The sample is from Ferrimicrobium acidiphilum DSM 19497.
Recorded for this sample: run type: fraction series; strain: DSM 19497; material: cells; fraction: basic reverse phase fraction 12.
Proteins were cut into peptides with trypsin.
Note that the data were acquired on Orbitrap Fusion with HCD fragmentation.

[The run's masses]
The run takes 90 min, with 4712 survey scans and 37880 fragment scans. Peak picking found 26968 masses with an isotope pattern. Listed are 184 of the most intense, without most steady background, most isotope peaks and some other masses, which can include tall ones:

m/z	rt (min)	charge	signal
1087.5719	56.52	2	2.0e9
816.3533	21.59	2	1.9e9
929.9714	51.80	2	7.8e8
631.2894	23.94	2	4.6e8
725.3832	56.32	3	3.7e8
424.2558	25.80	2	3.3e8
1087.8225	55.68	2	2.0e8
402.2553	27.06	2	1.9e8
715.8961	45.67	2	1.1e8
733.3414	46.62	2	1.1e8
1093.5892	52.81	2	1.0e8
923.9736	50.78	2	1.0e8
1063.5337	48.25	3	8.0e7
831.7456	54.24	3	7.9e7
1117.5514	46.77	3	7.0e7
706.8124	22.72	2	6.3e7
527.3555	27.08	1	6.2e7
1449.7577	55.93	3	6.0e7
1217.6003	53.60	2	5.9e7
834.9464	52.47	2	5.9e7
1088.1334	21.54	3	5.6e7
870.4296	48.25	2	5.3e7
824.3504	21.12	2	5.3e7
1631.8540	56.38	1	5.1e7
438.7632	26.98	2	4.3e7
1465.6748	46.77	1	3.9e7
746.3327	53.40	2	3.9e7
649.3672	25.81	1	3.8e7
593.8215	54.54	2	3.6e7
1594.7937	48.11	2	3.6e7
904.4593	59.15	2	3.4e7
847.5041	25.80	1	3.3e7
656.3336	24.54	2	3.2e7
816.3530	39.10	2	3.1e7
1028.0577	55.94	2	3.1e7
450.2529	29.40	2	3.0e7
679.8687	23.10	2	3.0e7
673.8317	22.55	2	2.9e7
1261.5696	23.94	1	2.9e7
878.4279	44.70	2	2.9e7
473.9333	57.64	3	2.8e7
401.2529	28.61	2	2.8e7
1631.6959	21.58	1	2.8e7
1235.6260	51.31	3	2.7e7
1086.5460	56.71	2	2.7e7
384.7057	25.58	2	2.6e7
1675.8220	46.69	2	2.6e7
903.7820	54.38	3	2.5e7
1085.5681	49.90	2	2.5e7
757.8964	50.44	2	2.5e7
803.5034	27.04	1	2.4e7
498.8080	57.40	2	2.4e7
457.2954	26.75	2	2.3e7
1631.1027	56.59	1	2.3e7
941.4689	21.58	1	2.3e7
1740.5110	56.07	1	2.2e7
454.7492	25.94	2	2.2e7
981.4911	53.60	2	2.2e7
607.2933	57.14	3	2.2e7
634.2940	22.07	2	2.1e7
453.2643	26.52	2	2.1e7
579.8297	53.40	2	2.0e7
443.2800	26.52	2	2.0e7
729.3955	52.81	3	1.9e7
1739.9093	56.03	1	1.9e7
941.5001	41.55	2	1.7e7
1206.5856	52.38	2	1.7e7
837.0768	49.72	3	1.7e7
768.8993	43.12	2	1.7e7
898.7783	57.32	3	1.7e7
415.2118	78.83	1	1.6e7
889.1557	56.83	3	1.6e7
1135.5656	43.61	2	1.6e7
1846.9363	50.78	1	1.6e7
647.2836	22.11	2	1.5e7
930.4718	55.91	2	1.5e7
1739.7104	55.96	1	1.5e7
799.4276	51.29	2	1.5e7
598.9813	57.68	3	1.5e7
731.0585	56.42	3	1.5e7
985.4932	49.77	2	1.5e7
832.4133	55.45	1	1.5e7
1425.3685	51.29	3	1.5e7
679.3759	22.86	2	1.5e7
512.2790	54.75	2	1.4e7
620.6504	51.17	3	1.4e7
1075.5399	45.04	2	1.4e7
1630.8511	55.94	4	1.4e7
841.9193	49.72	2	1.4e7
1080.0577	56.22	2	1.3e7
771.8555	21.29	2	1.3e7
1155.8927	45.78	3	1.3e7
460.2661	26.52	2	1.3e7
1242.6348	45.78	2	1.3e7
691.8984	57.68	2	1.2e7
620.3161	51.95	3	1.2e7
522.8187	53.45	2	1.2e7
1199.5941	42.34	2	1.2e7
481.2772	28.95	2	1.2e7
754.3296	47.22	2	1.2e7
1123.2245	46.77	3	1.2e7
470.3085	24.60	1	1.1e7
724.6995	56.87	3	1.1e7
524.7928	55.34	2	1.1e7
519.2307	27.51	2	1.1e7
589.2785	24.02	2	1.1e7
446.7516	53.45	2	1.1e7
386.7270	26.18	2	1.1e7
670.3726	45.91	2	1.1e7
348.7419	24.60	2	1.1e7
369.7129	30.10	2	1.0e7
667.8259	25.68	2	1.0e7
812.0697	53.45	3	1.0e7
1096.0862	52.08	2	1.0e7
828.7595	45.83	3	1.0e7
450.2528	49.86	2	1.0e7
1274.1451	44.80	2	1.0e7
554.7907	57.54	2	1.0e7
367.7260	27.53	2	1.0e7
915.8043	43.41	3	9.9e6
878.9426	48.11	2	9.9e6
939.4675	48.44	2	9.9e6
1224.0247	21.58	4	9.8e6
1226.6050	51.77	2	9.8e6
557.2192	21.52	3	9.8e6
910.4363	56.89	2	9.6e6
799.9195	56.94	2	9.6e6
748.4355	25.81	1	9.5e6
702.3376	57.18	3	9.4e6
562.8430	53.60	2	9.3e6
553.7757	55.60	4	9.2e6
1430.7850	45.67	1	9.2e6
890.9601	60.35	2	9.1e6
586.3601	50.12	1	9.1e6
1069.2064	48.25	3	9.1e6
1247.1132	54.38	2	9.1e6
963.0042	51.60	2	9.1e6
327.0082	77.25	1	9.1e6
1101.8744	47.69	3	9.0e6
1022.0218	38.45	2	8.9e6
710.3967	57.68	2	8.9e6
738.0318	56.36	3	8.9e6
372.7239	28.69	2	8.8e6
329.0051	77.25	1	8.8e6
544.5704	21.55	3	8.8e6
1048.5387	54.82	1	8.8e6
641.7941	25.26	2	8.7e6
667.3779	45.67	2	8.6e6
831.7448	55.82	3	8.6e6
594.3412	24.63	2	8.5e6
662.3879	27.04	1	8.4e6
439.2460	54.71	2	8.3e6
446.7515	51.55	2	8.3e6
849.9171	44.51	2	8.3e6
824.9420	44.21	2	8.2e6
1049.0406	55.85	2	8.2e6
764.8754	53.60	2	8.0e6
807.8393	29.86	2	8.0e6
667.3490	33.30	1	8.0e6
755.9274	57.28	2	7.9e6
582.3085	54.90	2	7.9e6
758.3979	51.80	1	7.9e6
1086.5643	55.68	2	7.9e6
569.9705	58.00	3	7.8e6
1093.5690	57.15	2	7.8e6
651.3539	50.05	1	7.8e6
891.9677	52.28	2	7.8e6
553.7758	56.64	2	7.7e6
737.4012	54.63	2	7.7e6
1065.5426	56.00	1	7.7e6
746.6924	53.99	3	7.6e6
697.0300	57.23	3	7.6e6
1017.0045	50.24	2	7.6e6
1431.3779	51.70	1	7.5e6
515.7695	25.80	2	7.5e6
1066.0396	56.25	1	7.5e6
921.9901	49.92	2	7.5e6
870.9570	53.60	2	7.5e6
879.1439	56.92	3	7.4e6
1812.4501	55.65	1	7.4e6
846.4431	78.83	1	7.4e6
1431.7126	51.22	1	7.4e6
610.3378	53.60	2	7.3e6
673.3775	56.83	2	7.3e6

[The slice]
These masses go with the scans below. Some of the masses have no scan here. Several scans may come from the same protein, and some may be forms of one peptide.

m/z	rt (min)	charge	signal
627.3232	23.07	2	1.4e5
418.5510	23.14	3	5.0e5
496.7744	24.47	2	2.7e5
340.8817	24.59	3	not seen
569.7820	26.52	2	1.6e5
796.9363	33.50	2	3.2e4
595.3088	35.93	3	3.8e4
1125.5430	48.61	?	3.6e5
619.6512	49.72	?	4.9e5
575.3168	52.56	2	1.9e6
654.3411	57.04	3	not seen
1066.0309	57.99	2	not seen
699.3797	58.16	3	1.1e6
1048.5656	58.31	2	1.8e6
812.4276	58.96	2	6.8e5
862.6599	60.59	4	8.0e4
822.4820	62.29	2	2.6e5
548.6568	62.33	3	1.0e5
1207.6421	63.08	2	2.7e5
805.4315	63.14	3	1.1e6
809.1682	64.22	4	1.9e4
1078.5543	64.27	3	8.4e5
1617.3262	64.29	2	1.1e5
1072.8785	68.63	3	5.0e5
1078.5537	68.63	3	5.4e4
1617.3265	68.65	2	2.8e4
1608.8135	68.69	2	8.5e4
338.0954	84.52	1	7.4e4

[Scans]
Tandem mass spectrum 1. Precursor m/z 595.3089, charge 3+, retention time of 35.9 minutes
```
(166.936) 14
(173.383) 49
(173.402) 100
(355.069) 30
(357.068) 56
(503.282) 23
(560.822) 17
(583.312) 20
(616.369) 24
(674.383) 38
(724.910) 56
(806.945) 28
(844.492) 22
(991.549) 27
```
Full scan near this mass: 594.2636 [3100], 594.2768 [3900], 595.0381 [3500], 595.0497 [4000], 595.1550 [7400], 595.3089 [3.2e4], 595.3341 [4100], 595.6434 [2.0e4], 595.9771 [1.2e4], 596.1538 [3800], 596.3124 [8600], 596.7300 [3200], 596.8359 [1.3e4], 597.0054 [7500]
Identified fragments:
| m/z | ion |
|---|---|
| 503.282 | y5 |
| 616.369 | y6 |
| 674.383 | y12(2+) |
| 724.910 | y13(2+) |
| 844.492 | y8 |
| 991.549 | y9 |
First choice: GDYTDIKFEVLDGIAK (90%)
Source protein: 1,4-dihydroxy-2-naphthoyl-CoA synthase (menB1, A0A0D8FU93)

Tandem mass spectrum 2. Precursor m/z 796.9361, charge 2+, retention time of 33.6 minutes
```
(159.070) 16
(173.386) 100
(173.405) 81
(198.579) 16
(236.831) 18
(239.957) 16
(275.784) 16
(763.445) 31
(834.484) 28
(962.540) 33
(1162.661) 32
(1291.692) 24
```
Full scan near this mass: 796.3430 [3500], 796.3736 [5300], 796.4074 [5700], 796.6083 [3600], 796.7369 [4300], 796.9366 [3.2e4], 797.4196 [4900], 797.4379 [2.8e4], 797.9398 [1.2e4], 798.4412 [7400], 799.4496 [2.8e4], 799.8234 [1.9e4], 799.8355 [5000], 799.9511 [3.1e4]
Identified fragments:
| m/z | ion |
|---|---|
| 763.445 | y7 |
| 834.484 | y8 |
| 962.540 | y9 |
| 1162.661 | y11 |
| 1291.692 | y12 |
First choice: TTVESIQAGVLYGVR (90%)
Source protein: Type III pantothenate kinase (coaX, A0A0D8FUN5)

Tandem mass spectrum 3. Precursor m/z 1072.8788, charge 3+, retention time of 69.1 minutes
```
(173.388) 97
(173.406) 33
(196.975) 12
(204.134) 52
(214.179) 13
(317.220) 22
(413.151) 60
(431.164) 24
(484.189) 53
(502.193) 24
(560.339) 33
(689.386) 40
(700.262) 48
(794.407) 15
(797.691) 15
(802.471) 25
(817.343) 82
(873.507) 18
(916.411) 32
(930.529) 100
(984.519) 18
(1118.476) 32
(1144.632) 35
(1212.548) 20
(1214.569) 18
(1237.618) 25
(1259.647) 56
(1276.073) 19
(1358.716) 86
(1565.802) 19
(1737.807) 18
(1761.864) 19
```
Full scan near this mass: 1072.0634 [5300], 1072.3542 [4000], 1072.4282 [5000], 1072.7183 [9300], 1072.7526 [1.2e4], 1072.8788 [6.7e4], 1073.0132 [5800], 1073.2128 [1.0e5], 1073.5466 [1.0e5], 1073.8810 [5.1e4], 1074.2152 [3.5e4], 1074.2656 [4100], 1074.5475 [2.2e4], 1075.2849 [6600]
Identified fragments:
| m/z | ion |
|---|---|
| 204.134 | y2 |
| 317.220 | y3 |
| 413.151 | b4-H2O |
| 431.164 | b4 |
| 484.189 | b5-H2O |
| 502.193 | b5 |
| 560.339 | y6 |
| 689.386 | y7 |
| 700.262 | b7-H2O |
| 802.471 | y8 |
| 817.343 | b8 |
| 873.507 | y9 |
| 916.411 | b9 |
| 930.529 | y10 |
| 1144.632 | y12 |
| 1212.548 | b12-H2O |
| 1259.647 | y13 |
| 1358.716 | y14 |
First choice: C(+39.99)SISASEVVNSIILSDSIVDDVGAIEGSVIGK (35%)
Source protein: Glucose-1-phosphate thymidylyltransferase (rmlA, A0A0D8FY68), if the peptide is right

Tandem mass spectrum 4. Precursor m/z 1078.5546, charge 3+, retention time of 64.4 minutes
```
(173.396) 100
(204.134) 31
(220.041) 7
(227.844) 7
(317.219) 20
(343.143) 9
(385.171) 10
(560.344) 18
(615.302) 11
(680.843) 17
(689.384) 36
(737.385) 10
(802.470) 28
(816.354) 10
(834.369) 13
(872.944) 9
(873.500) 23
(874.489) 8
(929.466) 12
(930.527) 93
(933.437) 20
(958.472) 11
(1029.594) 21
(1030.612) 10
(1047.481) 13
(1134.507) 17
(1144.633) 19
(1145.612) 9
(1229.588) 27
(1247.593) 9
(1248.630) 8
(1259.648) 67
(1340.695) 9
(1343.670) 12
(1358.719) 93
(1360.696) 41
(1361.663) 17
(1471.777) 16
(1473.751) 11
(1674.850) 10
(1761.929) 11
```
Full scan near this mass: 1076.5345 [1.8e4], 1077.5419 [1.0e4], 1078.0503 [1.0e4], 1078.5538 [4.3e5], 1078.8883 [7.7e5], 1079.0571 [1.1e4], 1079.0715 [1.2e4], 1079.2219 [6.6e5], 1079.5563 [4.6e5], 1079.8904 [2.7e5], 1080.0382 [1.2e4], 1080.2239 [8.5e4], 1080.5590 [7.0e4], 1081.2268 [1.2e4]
Identified fragments:
| m/z | ion |
|---|---|
| 204.134 | y2 |
| 317.219 | y3 |
| 343.143 | b3-H2O |
| 560.344 | y6 |
| 689.384 | y7 |
| 802.470 | y8 |
| 816.354 | b8-H2O |
| 834.369 | b8 |
| 873.500 | y9 |
| 930.527 | y10 |
| 933.437 | b9 |
| 1029.594 | y11 |
| 1047.481 | b10 |
| 1134.507 | b11 |
| 1144.633 | y12 |
| 1229.588 | b12-H2O |
| 1247.593 | b12 |
| 1259.648 | y13 |
| 1340.695 | y14-H2O |
| 1343.670 | b13-NH3 |
| 1358.719 | y14 |
| 1360.696 | b13 |
| 1473.751 | b14 |
First choice: C(+57.02)SISASEVVNSIILSDSIVDDVGAIEGSVIGK (99%)
Source protein: Glucose-1-phosphate thymidylyltransferase (rmlA, A0A0D8FY68)

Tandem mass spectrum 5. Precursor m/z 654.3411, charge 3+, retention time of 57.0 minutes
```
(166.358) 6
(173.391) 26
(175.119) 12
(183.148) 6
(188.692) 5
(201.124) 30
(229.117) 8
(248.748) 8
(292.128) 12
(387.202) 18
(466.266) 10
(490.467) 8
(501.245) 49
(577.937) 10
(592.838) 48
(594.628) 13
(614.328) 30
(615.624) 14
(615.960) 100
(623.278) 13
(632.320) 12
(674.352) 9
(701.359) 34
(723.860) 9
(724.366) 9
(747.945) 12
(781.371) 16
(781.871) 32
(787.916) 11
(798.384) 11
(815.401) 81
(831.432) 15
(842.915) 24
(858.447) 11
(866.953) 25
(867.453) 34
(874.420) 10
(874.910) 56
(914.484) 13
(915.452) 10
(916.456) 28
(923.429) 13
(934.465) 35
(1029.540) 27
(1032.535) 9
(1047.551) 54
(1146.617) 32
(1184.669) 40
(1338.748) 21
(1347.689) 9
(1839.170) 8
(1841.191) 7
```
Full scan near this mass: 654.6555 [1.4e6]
Identified fragments:
| m/z | ion |
|---|---|
| 175.119 | y1 |
| 201.124 | a2 |
| 229.117 | b2 |
| 387.202 | y3 |
| 501.245 | y4 |
| 614.328 | y5 |
| 623.278 | b6 |
| 674.352 | b13(2+) |
| 701.359 | y6 |
| 787.916 | b15(2+) |
| 798.384 | y7-NH3 |
| 815.401 | y7 |
| 831.432 | y15(2+) |
| 858.447 | y16-NH3(2+) |
| 866.953 | y16(2+) |
| 867.453 | y16(2+) M+1 |
| 914.484 | y8 |
| 916.456 | b9-H2O |
| 934.465 | b9 |
| 1029.540 | b10-H2O |
| 1047.551 | b10 |
| 1146.617 | b11 |
| 1338.748 | y12 |
| 1347.689 | b13 |
First choice: DLADAHPLTIVNSINPDR (99%)
Source protein: Threonine synthase (thrC, A0A0D8FX78)

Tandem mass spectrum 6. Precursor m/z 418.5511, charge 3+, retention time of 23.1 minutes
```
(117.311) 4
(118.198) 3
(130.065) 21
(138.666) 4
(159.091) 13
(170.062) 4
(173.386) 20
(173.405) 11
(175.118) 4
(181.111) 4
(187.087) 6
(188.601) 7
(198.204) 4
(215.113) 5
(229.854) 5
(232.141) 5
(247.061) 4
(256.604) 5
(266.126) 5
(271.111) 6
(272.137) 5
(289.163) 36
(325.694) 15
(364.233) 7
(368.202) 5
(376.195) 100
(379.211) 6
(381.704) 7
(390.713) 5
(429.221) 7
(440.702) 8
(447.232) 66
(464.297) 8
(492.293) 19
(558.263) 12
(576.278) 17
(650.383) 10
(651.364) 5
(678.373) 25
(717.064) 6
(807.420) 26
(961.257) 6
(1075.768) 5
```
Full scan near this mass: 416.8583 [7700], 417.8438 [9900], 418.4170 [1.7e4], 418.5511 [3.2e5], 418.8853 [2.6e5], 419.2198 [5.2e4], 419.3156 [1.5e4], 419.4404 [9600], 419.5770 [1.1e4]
Identified fragments:
| m/z | ion |
|---|---|
| 159.091 | imm. W |
| 175.118 | y1 |
| 188.601 | y4(2+) |
| 215.113 | y2-NH3 |
| 232.141 | y2 |
| 266.126 | int(HGA) |
| 272.137 | y3-NH3 |
| 289.163 | y3 |
| 364.233 | b3 |
| 376.195 | y4 |
| 379.211 | int(LHGA) |
| 429.221 | y5-H2O |
| 447.232 | y5 |
| 464.297 | a5 |
| 492.293 | b5 |
| 558.263 | y6-H2O |
| 576.278 | y6 |
| 650.383 | a6 |
| 678.373 | b6 |
| 807.420 | b7 |
First choice: LLHGAWEASGGR (99%)
Source protein: Transaldolase (tal, A0A0D8FYC5)

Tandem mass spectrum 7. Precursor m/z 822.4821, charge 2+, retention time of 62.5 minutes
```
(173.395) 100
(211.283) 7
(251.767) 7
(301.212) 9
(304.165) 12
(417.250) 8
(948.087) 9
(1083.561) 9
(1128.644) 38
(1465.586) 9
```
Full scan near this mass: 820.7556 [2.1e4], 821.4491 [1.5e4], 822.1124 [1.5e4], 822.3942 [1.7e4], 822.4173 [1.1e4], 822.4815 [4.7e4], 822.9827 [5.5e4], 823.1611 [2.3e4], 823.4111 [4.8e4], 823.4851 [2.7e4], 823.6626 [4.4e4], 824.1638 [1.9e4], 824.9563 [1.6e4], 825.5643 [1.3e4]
Identified fragments:
| m/z | ion |
|---|---|
| 304.165 | b3 |
| 417.250 | b4 |
| 1128.644 | y12 |
First choice: FGVIVPVMALAGSLAAK (60%)
Source protein: Potassium-transporting ATPase potassium-binding subunit (kdpA2, A0A0D8FVZ9), if the peptide is right

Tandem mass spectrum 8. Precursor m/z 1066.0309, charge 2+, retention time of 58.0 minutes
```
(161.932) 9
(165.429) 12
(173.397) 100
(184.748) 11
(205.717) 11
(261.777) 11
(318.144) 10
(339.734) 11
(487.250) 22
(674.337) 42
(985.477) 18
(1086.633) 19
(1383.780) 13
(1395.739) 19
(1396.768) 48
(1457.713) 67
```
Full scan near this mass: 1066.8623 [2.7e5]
Identified fragments:
| m/z | ion |
|---|---|
| 674.337 | y5 |
| 985.477 | y8 |
| 1457.713 | b14 |
First choice: VAMVTTAPFDLPVDPEC(+57.02)LR (60%)
Source protein: 6-aminohexanoate-cyclic-dimer hydrolase (nylA2, A0A0D8FW29), if the peptide is right

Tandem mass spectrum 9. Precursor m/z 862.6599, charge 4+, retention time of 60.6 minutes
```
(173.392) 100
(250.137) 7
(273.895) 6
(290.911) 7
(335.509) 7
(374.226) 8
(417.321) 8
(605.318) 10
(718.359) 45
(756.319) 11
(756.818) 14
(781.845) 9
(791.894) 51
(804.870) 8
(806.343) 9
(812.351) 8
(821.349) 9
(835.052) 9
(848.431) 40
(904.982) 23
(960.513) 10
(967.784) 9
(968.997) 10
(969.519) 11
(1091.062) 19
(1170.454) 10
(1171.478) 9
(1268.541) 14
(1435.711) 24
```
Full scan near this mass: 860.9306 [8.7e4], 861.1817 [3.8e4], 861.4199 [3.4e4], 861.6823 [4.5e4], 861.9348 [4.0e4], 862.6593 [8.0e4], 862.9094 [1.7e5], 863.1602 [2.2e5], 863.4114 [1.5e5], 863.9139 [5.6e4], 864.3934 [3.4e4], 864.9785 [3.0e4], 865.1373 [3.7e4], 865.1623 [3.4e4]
Identified fragments:
| m/z | ion |
|---|---|
| 605.318 | y10(2+) |
| 718.359 | y12(2+) |
| 756.319 | b14(2+) |
| 756.818 | b14(2+) M+1 |
| 791.894 | y13(2+) |
| 848.431 | y14(2+) |
| 904.982 | y15(2+) |
| 968.997 | y16(2+) |
| 1268.541 | b12 |
| 1435.711 | y12 |
First choice: SFDGHGNYSFGVNEQLIFPEIDYDKIDATR (60%)
Source protein: Large ribosomal subunit protein uL5 (rplE, A0A0D8FXN9), if the peptide is right

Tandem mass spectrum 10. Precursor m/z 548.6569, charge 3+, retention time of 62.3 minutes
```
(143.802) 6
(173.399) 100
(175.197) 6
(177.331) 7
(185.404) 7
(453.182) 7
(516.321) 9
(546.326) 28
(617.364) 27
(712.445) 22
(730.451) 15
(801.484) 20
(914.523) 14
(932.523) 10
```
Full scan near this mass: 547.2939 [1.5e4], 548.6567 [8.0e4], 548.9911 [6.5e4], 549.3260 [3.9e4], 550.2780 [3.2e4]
Identified fragments:
| m/z | ion |
|---|---|
| 516.321 | b5 |
| 546.326 | y6 |
| 617.364 | y7 |
| 712.445 | b7 |
| 730.451 | y8 |
| 801.484 | y9 |
| 914.523 | b9 |
| 932.523 | y10 |
First choice: FGVIVPVMALAGSLAAK (90%)
Source protein: Potassium-transporting ATPase potassium-binding subunit (kdpA2, A0A0D8FVZ9)

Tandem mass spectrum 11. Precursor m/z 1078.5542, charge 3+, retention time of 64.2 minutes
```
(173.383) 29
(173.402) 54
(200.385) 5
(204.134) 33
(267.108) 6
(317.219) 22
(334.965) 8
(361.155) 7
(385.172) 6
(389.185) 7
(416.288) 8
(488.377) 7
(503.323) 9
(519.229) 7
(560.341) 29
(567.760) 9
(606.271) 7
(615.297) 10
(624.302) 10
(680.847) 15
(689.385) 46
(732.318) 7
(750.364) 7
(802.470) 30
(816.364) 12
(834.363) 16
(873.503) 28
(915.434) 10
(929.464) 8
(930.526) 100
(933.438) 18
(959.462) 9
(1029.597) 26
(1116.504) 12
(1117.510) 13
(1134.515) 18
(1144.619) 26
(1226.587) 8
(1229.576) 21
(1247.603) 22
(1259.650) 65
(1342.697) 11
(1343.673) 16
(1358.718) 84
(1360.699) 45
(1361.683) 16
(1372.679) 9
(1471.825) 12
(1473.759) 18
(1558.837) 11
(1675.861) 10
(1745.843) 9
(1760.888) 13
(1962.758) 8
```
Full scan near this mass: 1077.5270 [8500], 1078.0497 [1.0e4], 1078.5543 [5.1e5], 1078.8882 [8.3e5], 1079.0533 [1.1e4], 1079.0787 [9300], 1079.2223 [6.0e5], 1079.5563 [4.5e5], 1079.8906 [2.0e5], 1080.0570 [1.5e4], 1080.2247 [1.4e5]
Same precursor as scan 4 and at about the same time. Shared peaks include scan 4's y7, y8, y9, y10, y11, y12, y13 and y14.
Identified fragments:
| m/z | ion |
|---|---|
| 204.134 | y2 |
| 317.219 | y3 |
| 361.155 | b3 |
| 416.288 | y4 |
| 503.323 | y5 |
| 519.229 | b5 |
| 560.341 | y6 |
| 689.385 | y7 |
| 802.470 | y8 |
| 816.364 | b8-H2O |
| 834.363 | b8 |
| 873.503 | y9 |
| 915.434 | b9-H2O |
| 930.526 | y10 |
| 933.438 | b9 |
| 1029.597 | y11 |
| 1116.504 | b11-H2O |
| 1117.510 | b11-H2O M+1 |
| 1134.515 | b11 |
| 1144.619 | y12 |
| 1229.576 | b12-H2O |
| 1247.603 | b12 |
| 1259.650 | y13 |
| 1343.673 | b13-NH3 |
| 1358.718 | y14 |
| 1360.699 | b13 |
| 1471.825 | y15 |
| 1473.759 | b14 |
| 1558.837 | y16 |
| 1745.843 | b17-NH3 |
| 1760.888 | y18 |
First choice: C(+57.02)SISASEVVNSIILSDSIVDDVGAIEGSVIGK (99%)
Source protein: Glucose-1-phosphate thymidylyltransferase (rmlA, A0A0D8FY68)

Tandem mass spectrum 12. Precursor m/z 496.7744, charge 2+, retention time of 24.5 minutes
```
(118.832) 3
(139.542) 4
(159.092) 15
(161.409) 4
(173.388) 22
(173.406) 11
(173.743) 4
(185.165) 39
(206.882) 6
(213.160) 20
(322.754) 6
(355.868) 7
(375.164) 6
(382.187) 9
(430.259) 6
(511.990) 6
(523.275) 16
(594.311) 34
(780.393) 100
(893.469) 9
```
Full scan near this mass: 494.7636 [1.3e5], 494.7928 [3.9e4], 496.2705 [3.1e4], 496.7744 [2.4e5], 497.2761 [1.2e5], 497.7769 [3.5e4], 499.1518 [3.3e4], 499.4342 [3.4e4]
Identified fragments:
| m/z | ion |
|---|---|
| 159.092 | imm. W |
| 185.165 | a2 |
| 213.160 | b2 |
| 382.187 | y7-NH3(2+) |
| 523.275 | y5 |
| 594.311 | y6 |
| 780.393 | y7 |
| 893.469 | y8 |
First choice: VLWASTSTK (99%)
Source protein: Transaldolase (tal, A0A0D8FYC5)

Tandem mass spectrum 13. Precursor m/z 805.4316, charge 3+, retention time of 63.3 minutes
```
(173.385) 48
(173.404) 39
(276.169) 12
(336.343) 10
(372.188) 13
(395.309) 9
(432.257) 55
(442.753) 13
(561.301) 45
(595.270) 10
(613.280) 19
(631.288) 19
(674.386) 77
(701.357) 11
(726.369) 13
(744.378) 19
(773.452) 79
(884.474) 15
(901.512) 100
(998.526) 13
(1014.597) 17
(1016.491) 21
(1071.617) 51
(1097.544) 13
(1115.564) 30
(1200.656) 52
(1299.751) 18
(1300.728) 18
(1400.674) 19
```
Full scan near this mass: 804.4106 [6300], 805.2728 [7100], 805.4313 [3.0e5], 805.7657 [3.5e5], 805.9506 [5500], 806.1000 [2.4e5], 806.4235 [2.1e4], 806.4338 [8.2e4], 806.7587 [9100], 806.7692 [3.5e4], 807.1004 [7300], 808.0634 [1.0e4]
Identified fragments:
| m/z | ion |
|---|---|
| 276.169 | y2 |
| 372.188 | int(GSQV) |
| 432.257 | y4 |
| 442.753 | y8-NH3(2+) |
| 561.301 | y5 |
| 613.280 | b6-H2O |
| 631.288 | b6 |
| 674.386 | y6 |
| 726.369 | b7-H2O |
| 744.378 | b7 |
| 773.452 | y7 |
| 884.474 | y8-NH3 |
| 901.512 | y8 |
| 1014.597 | y9 |
| 1016.491 | b10 |
| 1071.617 | y10 |
| 1097.544 | b11-H2O |
| 1115.564 | b11 |
| 1200.656 | y11 |
First choice: AETLSEIGSQVVEGIQVIEGVTR (99%)
Source protein: AsnC family protein (FEAC_15840, A0A0D8FTP6)

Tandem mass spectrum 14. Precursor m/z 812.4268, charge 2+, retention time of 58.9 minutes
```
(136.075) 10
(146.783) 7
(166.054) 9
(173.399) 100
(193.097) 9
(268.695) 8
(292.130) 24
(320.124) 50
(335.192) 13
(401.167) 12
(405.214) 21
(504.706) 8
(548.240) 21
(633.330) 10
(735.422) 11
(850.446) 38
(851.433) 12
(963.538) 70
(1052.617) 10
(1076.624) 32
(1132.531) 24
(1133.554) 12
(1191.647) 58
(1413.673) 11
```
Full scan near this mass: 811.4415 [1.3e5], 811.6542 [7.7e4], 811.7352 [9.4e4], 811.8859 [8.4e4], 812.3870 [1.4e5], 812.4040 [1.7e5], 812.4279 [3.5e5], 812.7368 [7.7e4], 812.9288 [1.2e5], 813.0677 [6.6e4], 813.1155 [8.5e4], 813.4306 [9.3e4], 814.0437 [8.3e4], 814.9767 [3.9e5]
Identified fragments: no assignments
First choice: unidentified

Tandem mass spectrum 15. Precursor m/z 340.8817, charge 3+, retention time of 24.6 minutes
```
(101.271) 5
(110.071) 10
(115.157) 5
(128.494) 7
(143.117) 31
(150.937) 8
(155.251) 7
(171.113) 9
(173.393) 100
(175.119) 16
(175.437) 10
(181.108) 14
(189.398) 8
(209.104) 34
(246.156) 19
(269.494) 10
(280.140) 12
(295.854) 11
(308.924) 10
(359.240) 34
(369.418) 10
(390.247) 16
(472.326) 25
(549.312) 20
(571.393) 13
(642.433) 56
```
Identified fragments:
| m/z | ion |
|---|---|
| 110.071 | imm. H |
| 143.117 | a2 |
| 171.113 | b2 |
| 175.119 | y1 |
| 181.108 | int(AH-CO) |
| 209.104 | int(AH) |
| 246.156 | y2 |
| 280.140 | int(AHA) |
| 359.240 | y3 |
| 390.247 | y7(2+) |
| 472.326 | y4 |
| 549.312 | b6 |
| 571.393 | y5 |
| 642.433 | y6 |
First choice: GLAHAVLIAR (99%)
Source protein: Glucose-1-phosphate thymidylyltransferase (rmlA, A0A0D8FY68)

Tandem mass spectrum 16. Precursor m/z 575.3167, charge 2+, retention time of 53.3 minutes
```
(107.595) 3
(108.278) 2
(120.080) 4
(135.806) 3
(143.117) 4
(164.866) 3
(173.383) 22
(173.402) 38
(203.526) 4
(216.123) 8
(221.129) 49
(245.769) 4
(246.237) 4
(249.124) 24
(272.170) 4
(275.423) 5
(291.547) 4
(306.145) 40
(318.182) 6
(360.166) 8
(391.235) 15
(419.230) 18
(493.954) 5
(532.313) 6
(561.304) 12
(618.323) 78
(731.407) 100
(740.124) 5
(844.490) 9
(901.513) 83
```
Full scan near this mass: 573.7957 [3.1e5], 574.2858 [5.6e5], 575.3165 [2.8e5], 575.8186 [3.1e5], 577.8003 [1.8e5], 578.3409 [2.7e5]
Identified fragments:
| m/z | ion |
|---|---|
| 120.080 | imm. F |
| 221.129 | a2 |
| 249.124 | b2 |
| 272.170 | y2 |
| 306.145 | b3 |
| 318.182 | int(FGI) |
| 391.235 | a4 |
| 419.230 | b4 |
| 532.313 | b5 |
| 561.304 | y5 |
| 618.323 | y6 |
| 731.407 | y7 |
| 844.490 | y8 |
| 901.513 | y9 |
First choice: TFGILGSTTPR (99%)
Source protein: Putative xanthine dehydrogenase subunit A (pucA, A0A0D8FWN5)

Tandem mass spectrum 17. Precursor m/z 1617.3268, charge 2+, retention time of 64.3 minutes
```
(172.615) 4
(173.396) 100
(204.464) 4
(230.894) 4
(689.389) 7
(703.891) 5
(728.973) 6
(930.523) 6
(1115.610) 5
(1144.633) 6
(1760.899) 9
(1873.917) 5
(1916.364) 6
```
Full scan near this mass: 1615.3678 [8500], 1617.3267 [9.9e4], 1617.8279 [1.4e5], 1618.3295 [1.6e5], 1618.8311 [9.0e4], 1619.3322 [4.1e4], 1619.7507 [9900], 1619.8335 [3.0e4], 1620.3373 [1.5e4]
The same neutral mass as scan 11, at another charge and at about the same time. The peaks in common include scan 11's y7, y10, y12 and y18.
Identified fragments:
| m/z | ion |
|---|---|
| 689.389 | y7 |
| 930.523 | y10 |
| 1144.633 | y12 |
| 1760.899 | y18 |
First choice: C(+57.02)SISASEVVNSIILSDSIVDDVGAIEGSVIGK (60%)
Source protein: Glucose-1-phosphate thymidylyltransferase (rmlA, A0A0D8FY68), if the peptide is right

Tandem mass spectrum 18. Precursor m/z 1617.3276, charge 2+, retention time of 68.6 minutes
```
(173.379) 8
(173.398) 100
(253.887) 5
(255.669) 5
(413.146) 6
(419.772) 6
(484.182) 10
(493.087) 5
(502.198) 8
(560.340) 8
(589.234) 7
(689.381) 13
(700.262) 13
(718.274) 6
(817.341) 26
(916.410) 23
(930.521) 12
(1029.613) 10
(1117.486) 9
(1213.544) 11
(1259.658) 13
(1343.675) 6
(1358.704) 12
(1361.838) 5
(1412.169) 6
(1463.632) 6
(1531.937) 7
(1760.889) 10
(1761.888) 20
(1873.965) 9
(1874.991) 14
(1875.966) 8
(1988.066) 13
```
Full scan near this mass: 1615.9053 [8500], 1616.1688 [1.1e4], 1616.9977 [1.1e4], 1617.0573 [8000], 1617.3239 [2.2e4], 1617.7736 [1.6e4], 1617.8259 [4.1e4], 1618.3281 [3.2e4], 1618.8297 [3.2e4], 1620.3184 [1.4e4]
Same neutral mass as scan 11, in a different charge state, but 4 min later. Recurring here: that scan's y6, y7, y10, y11, y13, y14 and y18.
Identified fragments:
| m/z | ion |
|---|---|
| 560.340 | y6 |
| 689.381 | y7 |
| 930.521 | y10 |
| 1029.613 | y11 |
| 1117.486 | b11-NH3 |
| 1259.658 | y13 |
| 1343.675 | b13-NH3 |
| 1358.704 | y14 |
| 1760.889 | y18 |
| 1761.888 | y18 M+1 |
| 1873.965 | y19 |
| 1875.966 | b18 |
First choice: C(+57.02)SISASEVVNSIILSDSIVDDVGAIEGSVIGK (90%)
Source protein: Glucose-1-phosphate thymidylyltransferase (rmlA, A0A0D8FY68)

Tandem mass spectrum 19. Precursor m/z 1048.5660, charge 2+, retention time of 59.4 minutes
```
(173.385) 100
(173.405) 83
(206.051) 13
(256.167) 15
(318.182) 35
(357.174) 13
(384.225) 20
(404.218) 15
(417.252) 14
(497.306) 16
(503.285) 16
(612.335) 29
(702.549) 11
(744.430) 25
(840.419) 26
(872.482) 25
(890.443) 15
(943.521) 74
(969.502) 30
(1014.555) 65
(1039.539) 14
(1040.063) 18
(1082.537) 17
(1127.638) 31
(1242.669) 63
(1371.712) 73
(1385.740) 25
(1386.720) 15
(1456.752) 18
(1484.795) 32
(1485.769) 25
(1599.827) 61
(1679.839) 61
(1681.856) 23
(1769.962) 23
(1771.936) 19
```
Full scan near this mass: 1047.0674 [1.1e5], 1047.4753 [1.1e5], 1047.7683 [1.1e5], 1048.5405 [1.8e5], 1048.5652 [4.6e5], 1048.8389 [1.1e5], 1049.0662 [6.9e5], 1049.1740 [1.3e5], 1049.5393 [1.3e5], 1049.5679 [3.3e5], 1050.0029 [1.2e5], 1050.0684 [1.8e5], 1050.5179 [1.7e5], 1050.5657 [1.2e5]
Identified fragments:
| m/z | ion |
|---|---|
| 256.167 | b3 |
| 384.225 | b5 |
| 404.218 | y4 |
| 497.306 | b6 |
| 503.285 | y5 |
| 612.335 | b7 |
| 744.430 | y7 |
| 872.482 | y8 |
| 943.521 | y9 |
| 969.502 | b10 |
| 1014.555 | y10 |
| 1040.063 | prec-NH3(2+) |
| 1127.638 | y11 |
| 1242.669 | y12 |
| 1371.712 | y13 |
| 1484.795 | y14 |
| 1599.827 | y15 |
| 1769.962 | y17 |
First choice: LAAAGLDLEDLAAQLQVEGAK (99%)
Source protein: Transaldolase (tal, A0A0D8FYC5)

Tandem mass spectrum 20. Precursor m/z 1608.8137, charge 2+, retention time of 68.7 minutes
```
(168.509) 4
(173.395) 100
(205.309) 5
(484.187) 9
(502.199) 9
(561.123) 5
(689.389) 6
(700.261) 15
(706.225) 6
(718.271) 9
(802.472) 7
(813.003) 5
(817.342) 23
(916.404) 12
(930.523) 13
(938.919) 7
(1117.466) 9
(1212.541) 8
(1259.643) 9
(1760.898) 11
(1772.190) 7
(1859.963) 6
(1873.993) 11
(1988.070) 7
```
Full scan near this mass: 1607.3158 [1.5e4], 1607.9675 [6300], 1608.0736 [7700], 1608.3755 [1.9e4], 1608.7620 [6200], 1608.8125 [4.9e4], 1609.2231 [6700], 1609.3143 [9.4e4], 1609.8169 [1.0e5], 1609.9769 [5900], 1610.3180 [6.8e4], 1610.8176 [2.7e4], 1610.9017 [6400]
Identified fragments:
| m/z | ion |
|---|---|
| 484.187 | b5-H2O |
| 502.199 | b5 |
| 689.389 | y7 |
| 700.261 | b7-H2O |
| 718.271 | b7 |
| 802.472 | y8 |
| 817.342 | b8 |
| 916.404 | b9 |
| 930.523 | y10 |
| 1117.466 | b11 |
| 1212.541 | b12-H2O |
| 1259.643 | y13 |
| 1760.898 | y18 |
| 1873.993 | y19 |
First choice: C(+39.99)SISASEVVNSIILSDSIVDDVGAIEGSVIGK (35%)
Source protein: Glucose-1-phosphate thymidylyltransferase (rmlA, A0A0D8FY68), if the peptide is right

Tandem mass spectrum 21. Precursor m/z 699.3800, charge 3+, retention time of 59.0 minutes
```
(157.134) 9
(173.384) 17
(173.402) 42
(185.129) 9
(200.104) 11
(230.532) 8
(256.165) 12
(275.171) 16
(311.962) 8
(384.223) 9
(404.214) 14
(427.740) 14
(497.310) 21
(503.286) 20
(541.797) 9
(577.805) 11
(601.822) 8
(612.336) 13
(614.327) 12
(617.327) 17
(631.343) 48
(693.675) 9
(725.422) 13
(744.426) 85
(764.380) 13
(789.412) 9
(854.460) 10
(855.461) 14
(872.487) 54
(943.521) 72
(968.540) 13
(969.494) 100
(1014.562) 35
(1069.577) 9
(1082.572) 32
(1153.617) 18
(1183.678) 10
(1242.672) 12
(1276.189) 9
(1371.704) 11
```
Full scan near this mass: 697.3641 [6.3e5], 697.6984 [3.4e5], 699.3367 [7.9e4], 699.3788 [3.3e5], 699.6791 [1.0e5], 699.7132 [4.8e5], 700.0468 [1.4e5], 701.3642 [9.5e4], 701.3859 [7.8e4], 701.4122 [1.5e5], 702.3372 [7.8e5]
The same neutral mass as scan 19, in a different charge state and at about the same time. Shared peaks include that scan's y4, y5, y7, y8, y9, y10, y12 and y13.
Identified fragments:
| m/z | ion |
|---|---|
| 157.134 | a2 |
| 185.129 | b2 |
| 200.104 | int(AQ) |
| 256.165 | b3 |
| 275.171 | y3 |
| 384.223 | b5 |
| 404.214 | y4 |
| 427.740 | y8-H2O(2+) |
| 497.310 | b6 |
| 503.286 | y5 |
| 612.336 | b7 |
| 614.327 | y18(3+) |
| 631.343 | y6 |
| 725.422 | b8 |
| 744.426 | y7 |
| 854.460 | b9 |
| 855.461 | y8-NH3 |
| 872.487 | y8 |
| 943.521 | y9 |
| 969.494 | b10 |
| 1014.562 | y10 |
| 1082.572 | b11 |
| 1153.617 | b12 |
| 1242.672 | y12 |
| 1371.704 | y13 |
First choice: LAAAGLDLEDLAAQLQVEGAK (99%)
Source protein: Transaldolase (tal, A0A0D8FYC5)

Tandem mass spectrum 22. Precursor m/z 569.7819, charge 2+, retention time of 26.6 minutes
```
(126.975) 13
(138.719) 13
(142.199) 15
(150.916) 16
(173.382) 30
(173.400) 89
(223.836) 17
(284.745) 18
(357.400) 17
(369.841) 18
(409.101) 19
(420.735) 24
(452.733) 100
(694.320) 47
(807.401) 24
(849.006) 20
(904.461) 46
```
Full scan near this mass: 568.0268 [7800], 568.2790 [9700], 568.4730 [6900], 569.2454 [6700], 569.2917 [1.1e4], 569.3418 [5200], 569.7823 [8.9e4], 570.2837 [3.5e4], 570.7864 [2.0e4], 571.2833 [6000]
Identified fragments:
| m/z | ion |
|---|---|
| 420.735 | y8-CH4SO(2+) |
| 452.733 | y8(2+) |
| 694.320 | y6 |
| 807.401 | y7 |
| 904.461 | y8 |
First choice: FSPIM(+15.99)DAVSR (90%)
Source protein: Phosphoribosylformylglycinamidine synthase subunit PurQ (purQ, A0A0D8FYA0)

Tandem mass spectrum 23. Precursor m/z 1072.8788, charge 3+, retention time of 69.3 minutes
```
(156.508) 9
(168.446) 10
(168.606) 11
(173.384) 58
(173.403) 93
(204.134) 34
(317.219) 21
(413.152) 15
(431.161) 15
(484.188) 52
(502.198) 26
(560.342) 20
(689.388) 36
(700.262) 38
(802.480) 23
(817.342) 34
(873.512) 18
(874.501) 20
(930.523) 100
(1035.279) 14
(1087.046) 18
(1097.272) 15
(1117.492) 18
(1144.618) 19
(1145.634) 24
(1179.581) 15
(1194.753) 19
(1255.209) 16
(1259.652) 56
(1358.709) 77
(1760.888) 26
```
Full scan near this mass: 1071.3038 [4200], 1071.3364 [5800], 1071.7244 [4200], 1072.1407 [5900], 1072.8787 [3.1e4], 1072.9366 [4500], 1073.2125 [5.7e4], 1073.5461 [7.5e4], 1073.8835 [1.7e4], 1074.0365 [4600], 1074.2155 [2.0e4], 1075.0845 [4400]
Identified fragments:
| m/z | ion |
|---|---|
| 204.134 | y2 |
| 317.219 | y3 |
| 413.152 | b4-H2O |
| 431.161 | b4 |
| 484.188 | b5-H2O |
| 502.198 | b5 |
| 560.342 | y6 |
| 689.388 | y7 |
| 700.262 | b7-H2O |
| 802.480 | y8 |
| 817.342 | b8 |
| 873.512 | y9 |
| 930.523 | y10 |
| 1117.492 | b11 |
| 1144.618 | y12 |
| 1259.652 | y13 |
| 1358.709 | y14 |
| 1760.888 | y18 |
First choice: C(+39.99)SISASEVVNSIILSDSIVDDVGAIEGSVIGK (35%)
Source protein: Glucose-1-phosphate thymidylyltransferase (rmlA, A0A0D8FY68), if the peptide is right

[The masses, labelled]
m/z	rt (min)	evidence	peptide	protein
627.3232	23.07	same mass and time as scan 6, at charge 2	LLHGAWEASGGR	tal
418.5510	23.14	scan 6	LLHGAWEASGGR	tal
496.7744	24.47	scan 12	VLWASTSTK	tal
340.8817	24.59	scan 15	GLAHAVLIAR	rmlA
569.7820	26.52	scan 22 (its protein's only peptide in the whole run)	FSPIM(+15.99)DAVSR	purQ (rests on one peptide)
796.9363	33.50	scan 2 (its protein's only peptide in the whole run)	TTVESIQAGVLYGVR	coaX (rests on one peptide)
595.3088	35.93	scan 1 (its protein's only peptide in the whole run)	GDYTDIKFEVLDGIAK	menB1 (rests on one peptide)
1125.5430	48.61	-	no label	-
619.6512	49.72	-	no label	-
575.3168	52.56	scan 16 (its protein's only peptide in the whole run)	TFGILGSTTPR	pucA (rests on one peptide)
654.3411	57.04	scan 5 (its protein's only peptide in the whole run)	DLADAHPLTIVNSINPDR	thrC (rests on one peptide)
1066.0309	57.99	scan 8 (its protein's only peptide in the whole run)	VAMVTTAPFDLPVDPEC(+57.02)LR (uncertain)	nylA2, if the peptide is right (rests on one peptide)
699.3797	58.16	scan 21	LAAAGLDLEDLAAQLQVEGAK	tal
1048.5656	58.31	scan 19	LAAAGLDLEDLAAQLQVEGAK	tal
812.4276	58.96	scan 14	no label	-
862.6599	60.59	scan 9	SFDGHGNYSFGVNEQLIFPEIDYDKIDATR (uncertain)	rplE, if the peptide is right
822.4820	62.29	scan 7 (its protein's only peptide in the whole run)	FGVIVPVMALAGSLAAK (uncertain)	kdpA2, if the peptide is right (rests on one peptide)
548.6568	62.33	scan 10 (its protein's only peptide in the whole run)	FGVIVPVMALAGSLAAK	kdpA2 (rests on one peptide)
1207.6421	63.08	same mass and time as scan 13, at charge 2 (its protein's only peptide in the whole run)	AETLSEIGSQVVEGIQVIEGVTR	AsnC family protein (A0A0D8FTP6) (rests on one peptide)
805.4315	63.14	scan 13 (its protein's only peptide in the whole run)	AETLSEIGSQVVEGIQVIEGVTR	AsnC family protein (A0A0D8FTP6) (rests on one peptide)
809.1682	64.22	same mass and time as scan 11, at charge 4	C(+57.02)SISASEVVNSIILSDSIVDDVGAIEGSVIGK	rmlA
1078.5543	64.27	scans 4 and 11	C(+57.02)SISASEVVNSIILSDSIVDDVGAIEGSVIGK	rmlA
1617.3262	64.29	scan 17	C(+57.02)SISASEVVNSIILSDSIVDDVGAIEGSVIGK (uncertain)	rmlA, if the peptide is right
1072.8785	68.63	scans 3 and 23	C(+39.99)SISASEVVNSIILSDSIVDDVGAIEGSVIGK (only a guess)	rmlA, if the peptide is right
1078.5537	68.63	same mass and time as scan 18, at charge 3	C(+57.02)SISASEVVNSIILSDSIVDDVGAIEGSVIGK	rmlA
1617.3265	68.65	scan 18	C(+57.02)SISASEVVNSIILSDSIVDDVGAIEGSVIGK	rmlA
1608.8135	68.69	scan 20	C(+39.99)SISASEVVNSIILSDSIVDDVGAIEGSVIGK (only a guess)	rmlA, if the peptide is right
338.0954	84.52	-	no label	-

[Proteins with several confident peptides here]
- Scans 4, 11, 15 and 18: 2 peptides of Glucose-1-phosphate thymidylyltransferase (rmlA, A0A0D8FY68). These scans cover residues 84-93 and 297-328 of its 355 residues. Scans 3, 17, 20 and 23 may belong here too.
- Scans 6, 12, 19 and 21: 3 peptides of Transaldolase (tal, A0A0D8FYC5). These scans cover residues 91-102, 256-264 and 318-338 of its 357 residues.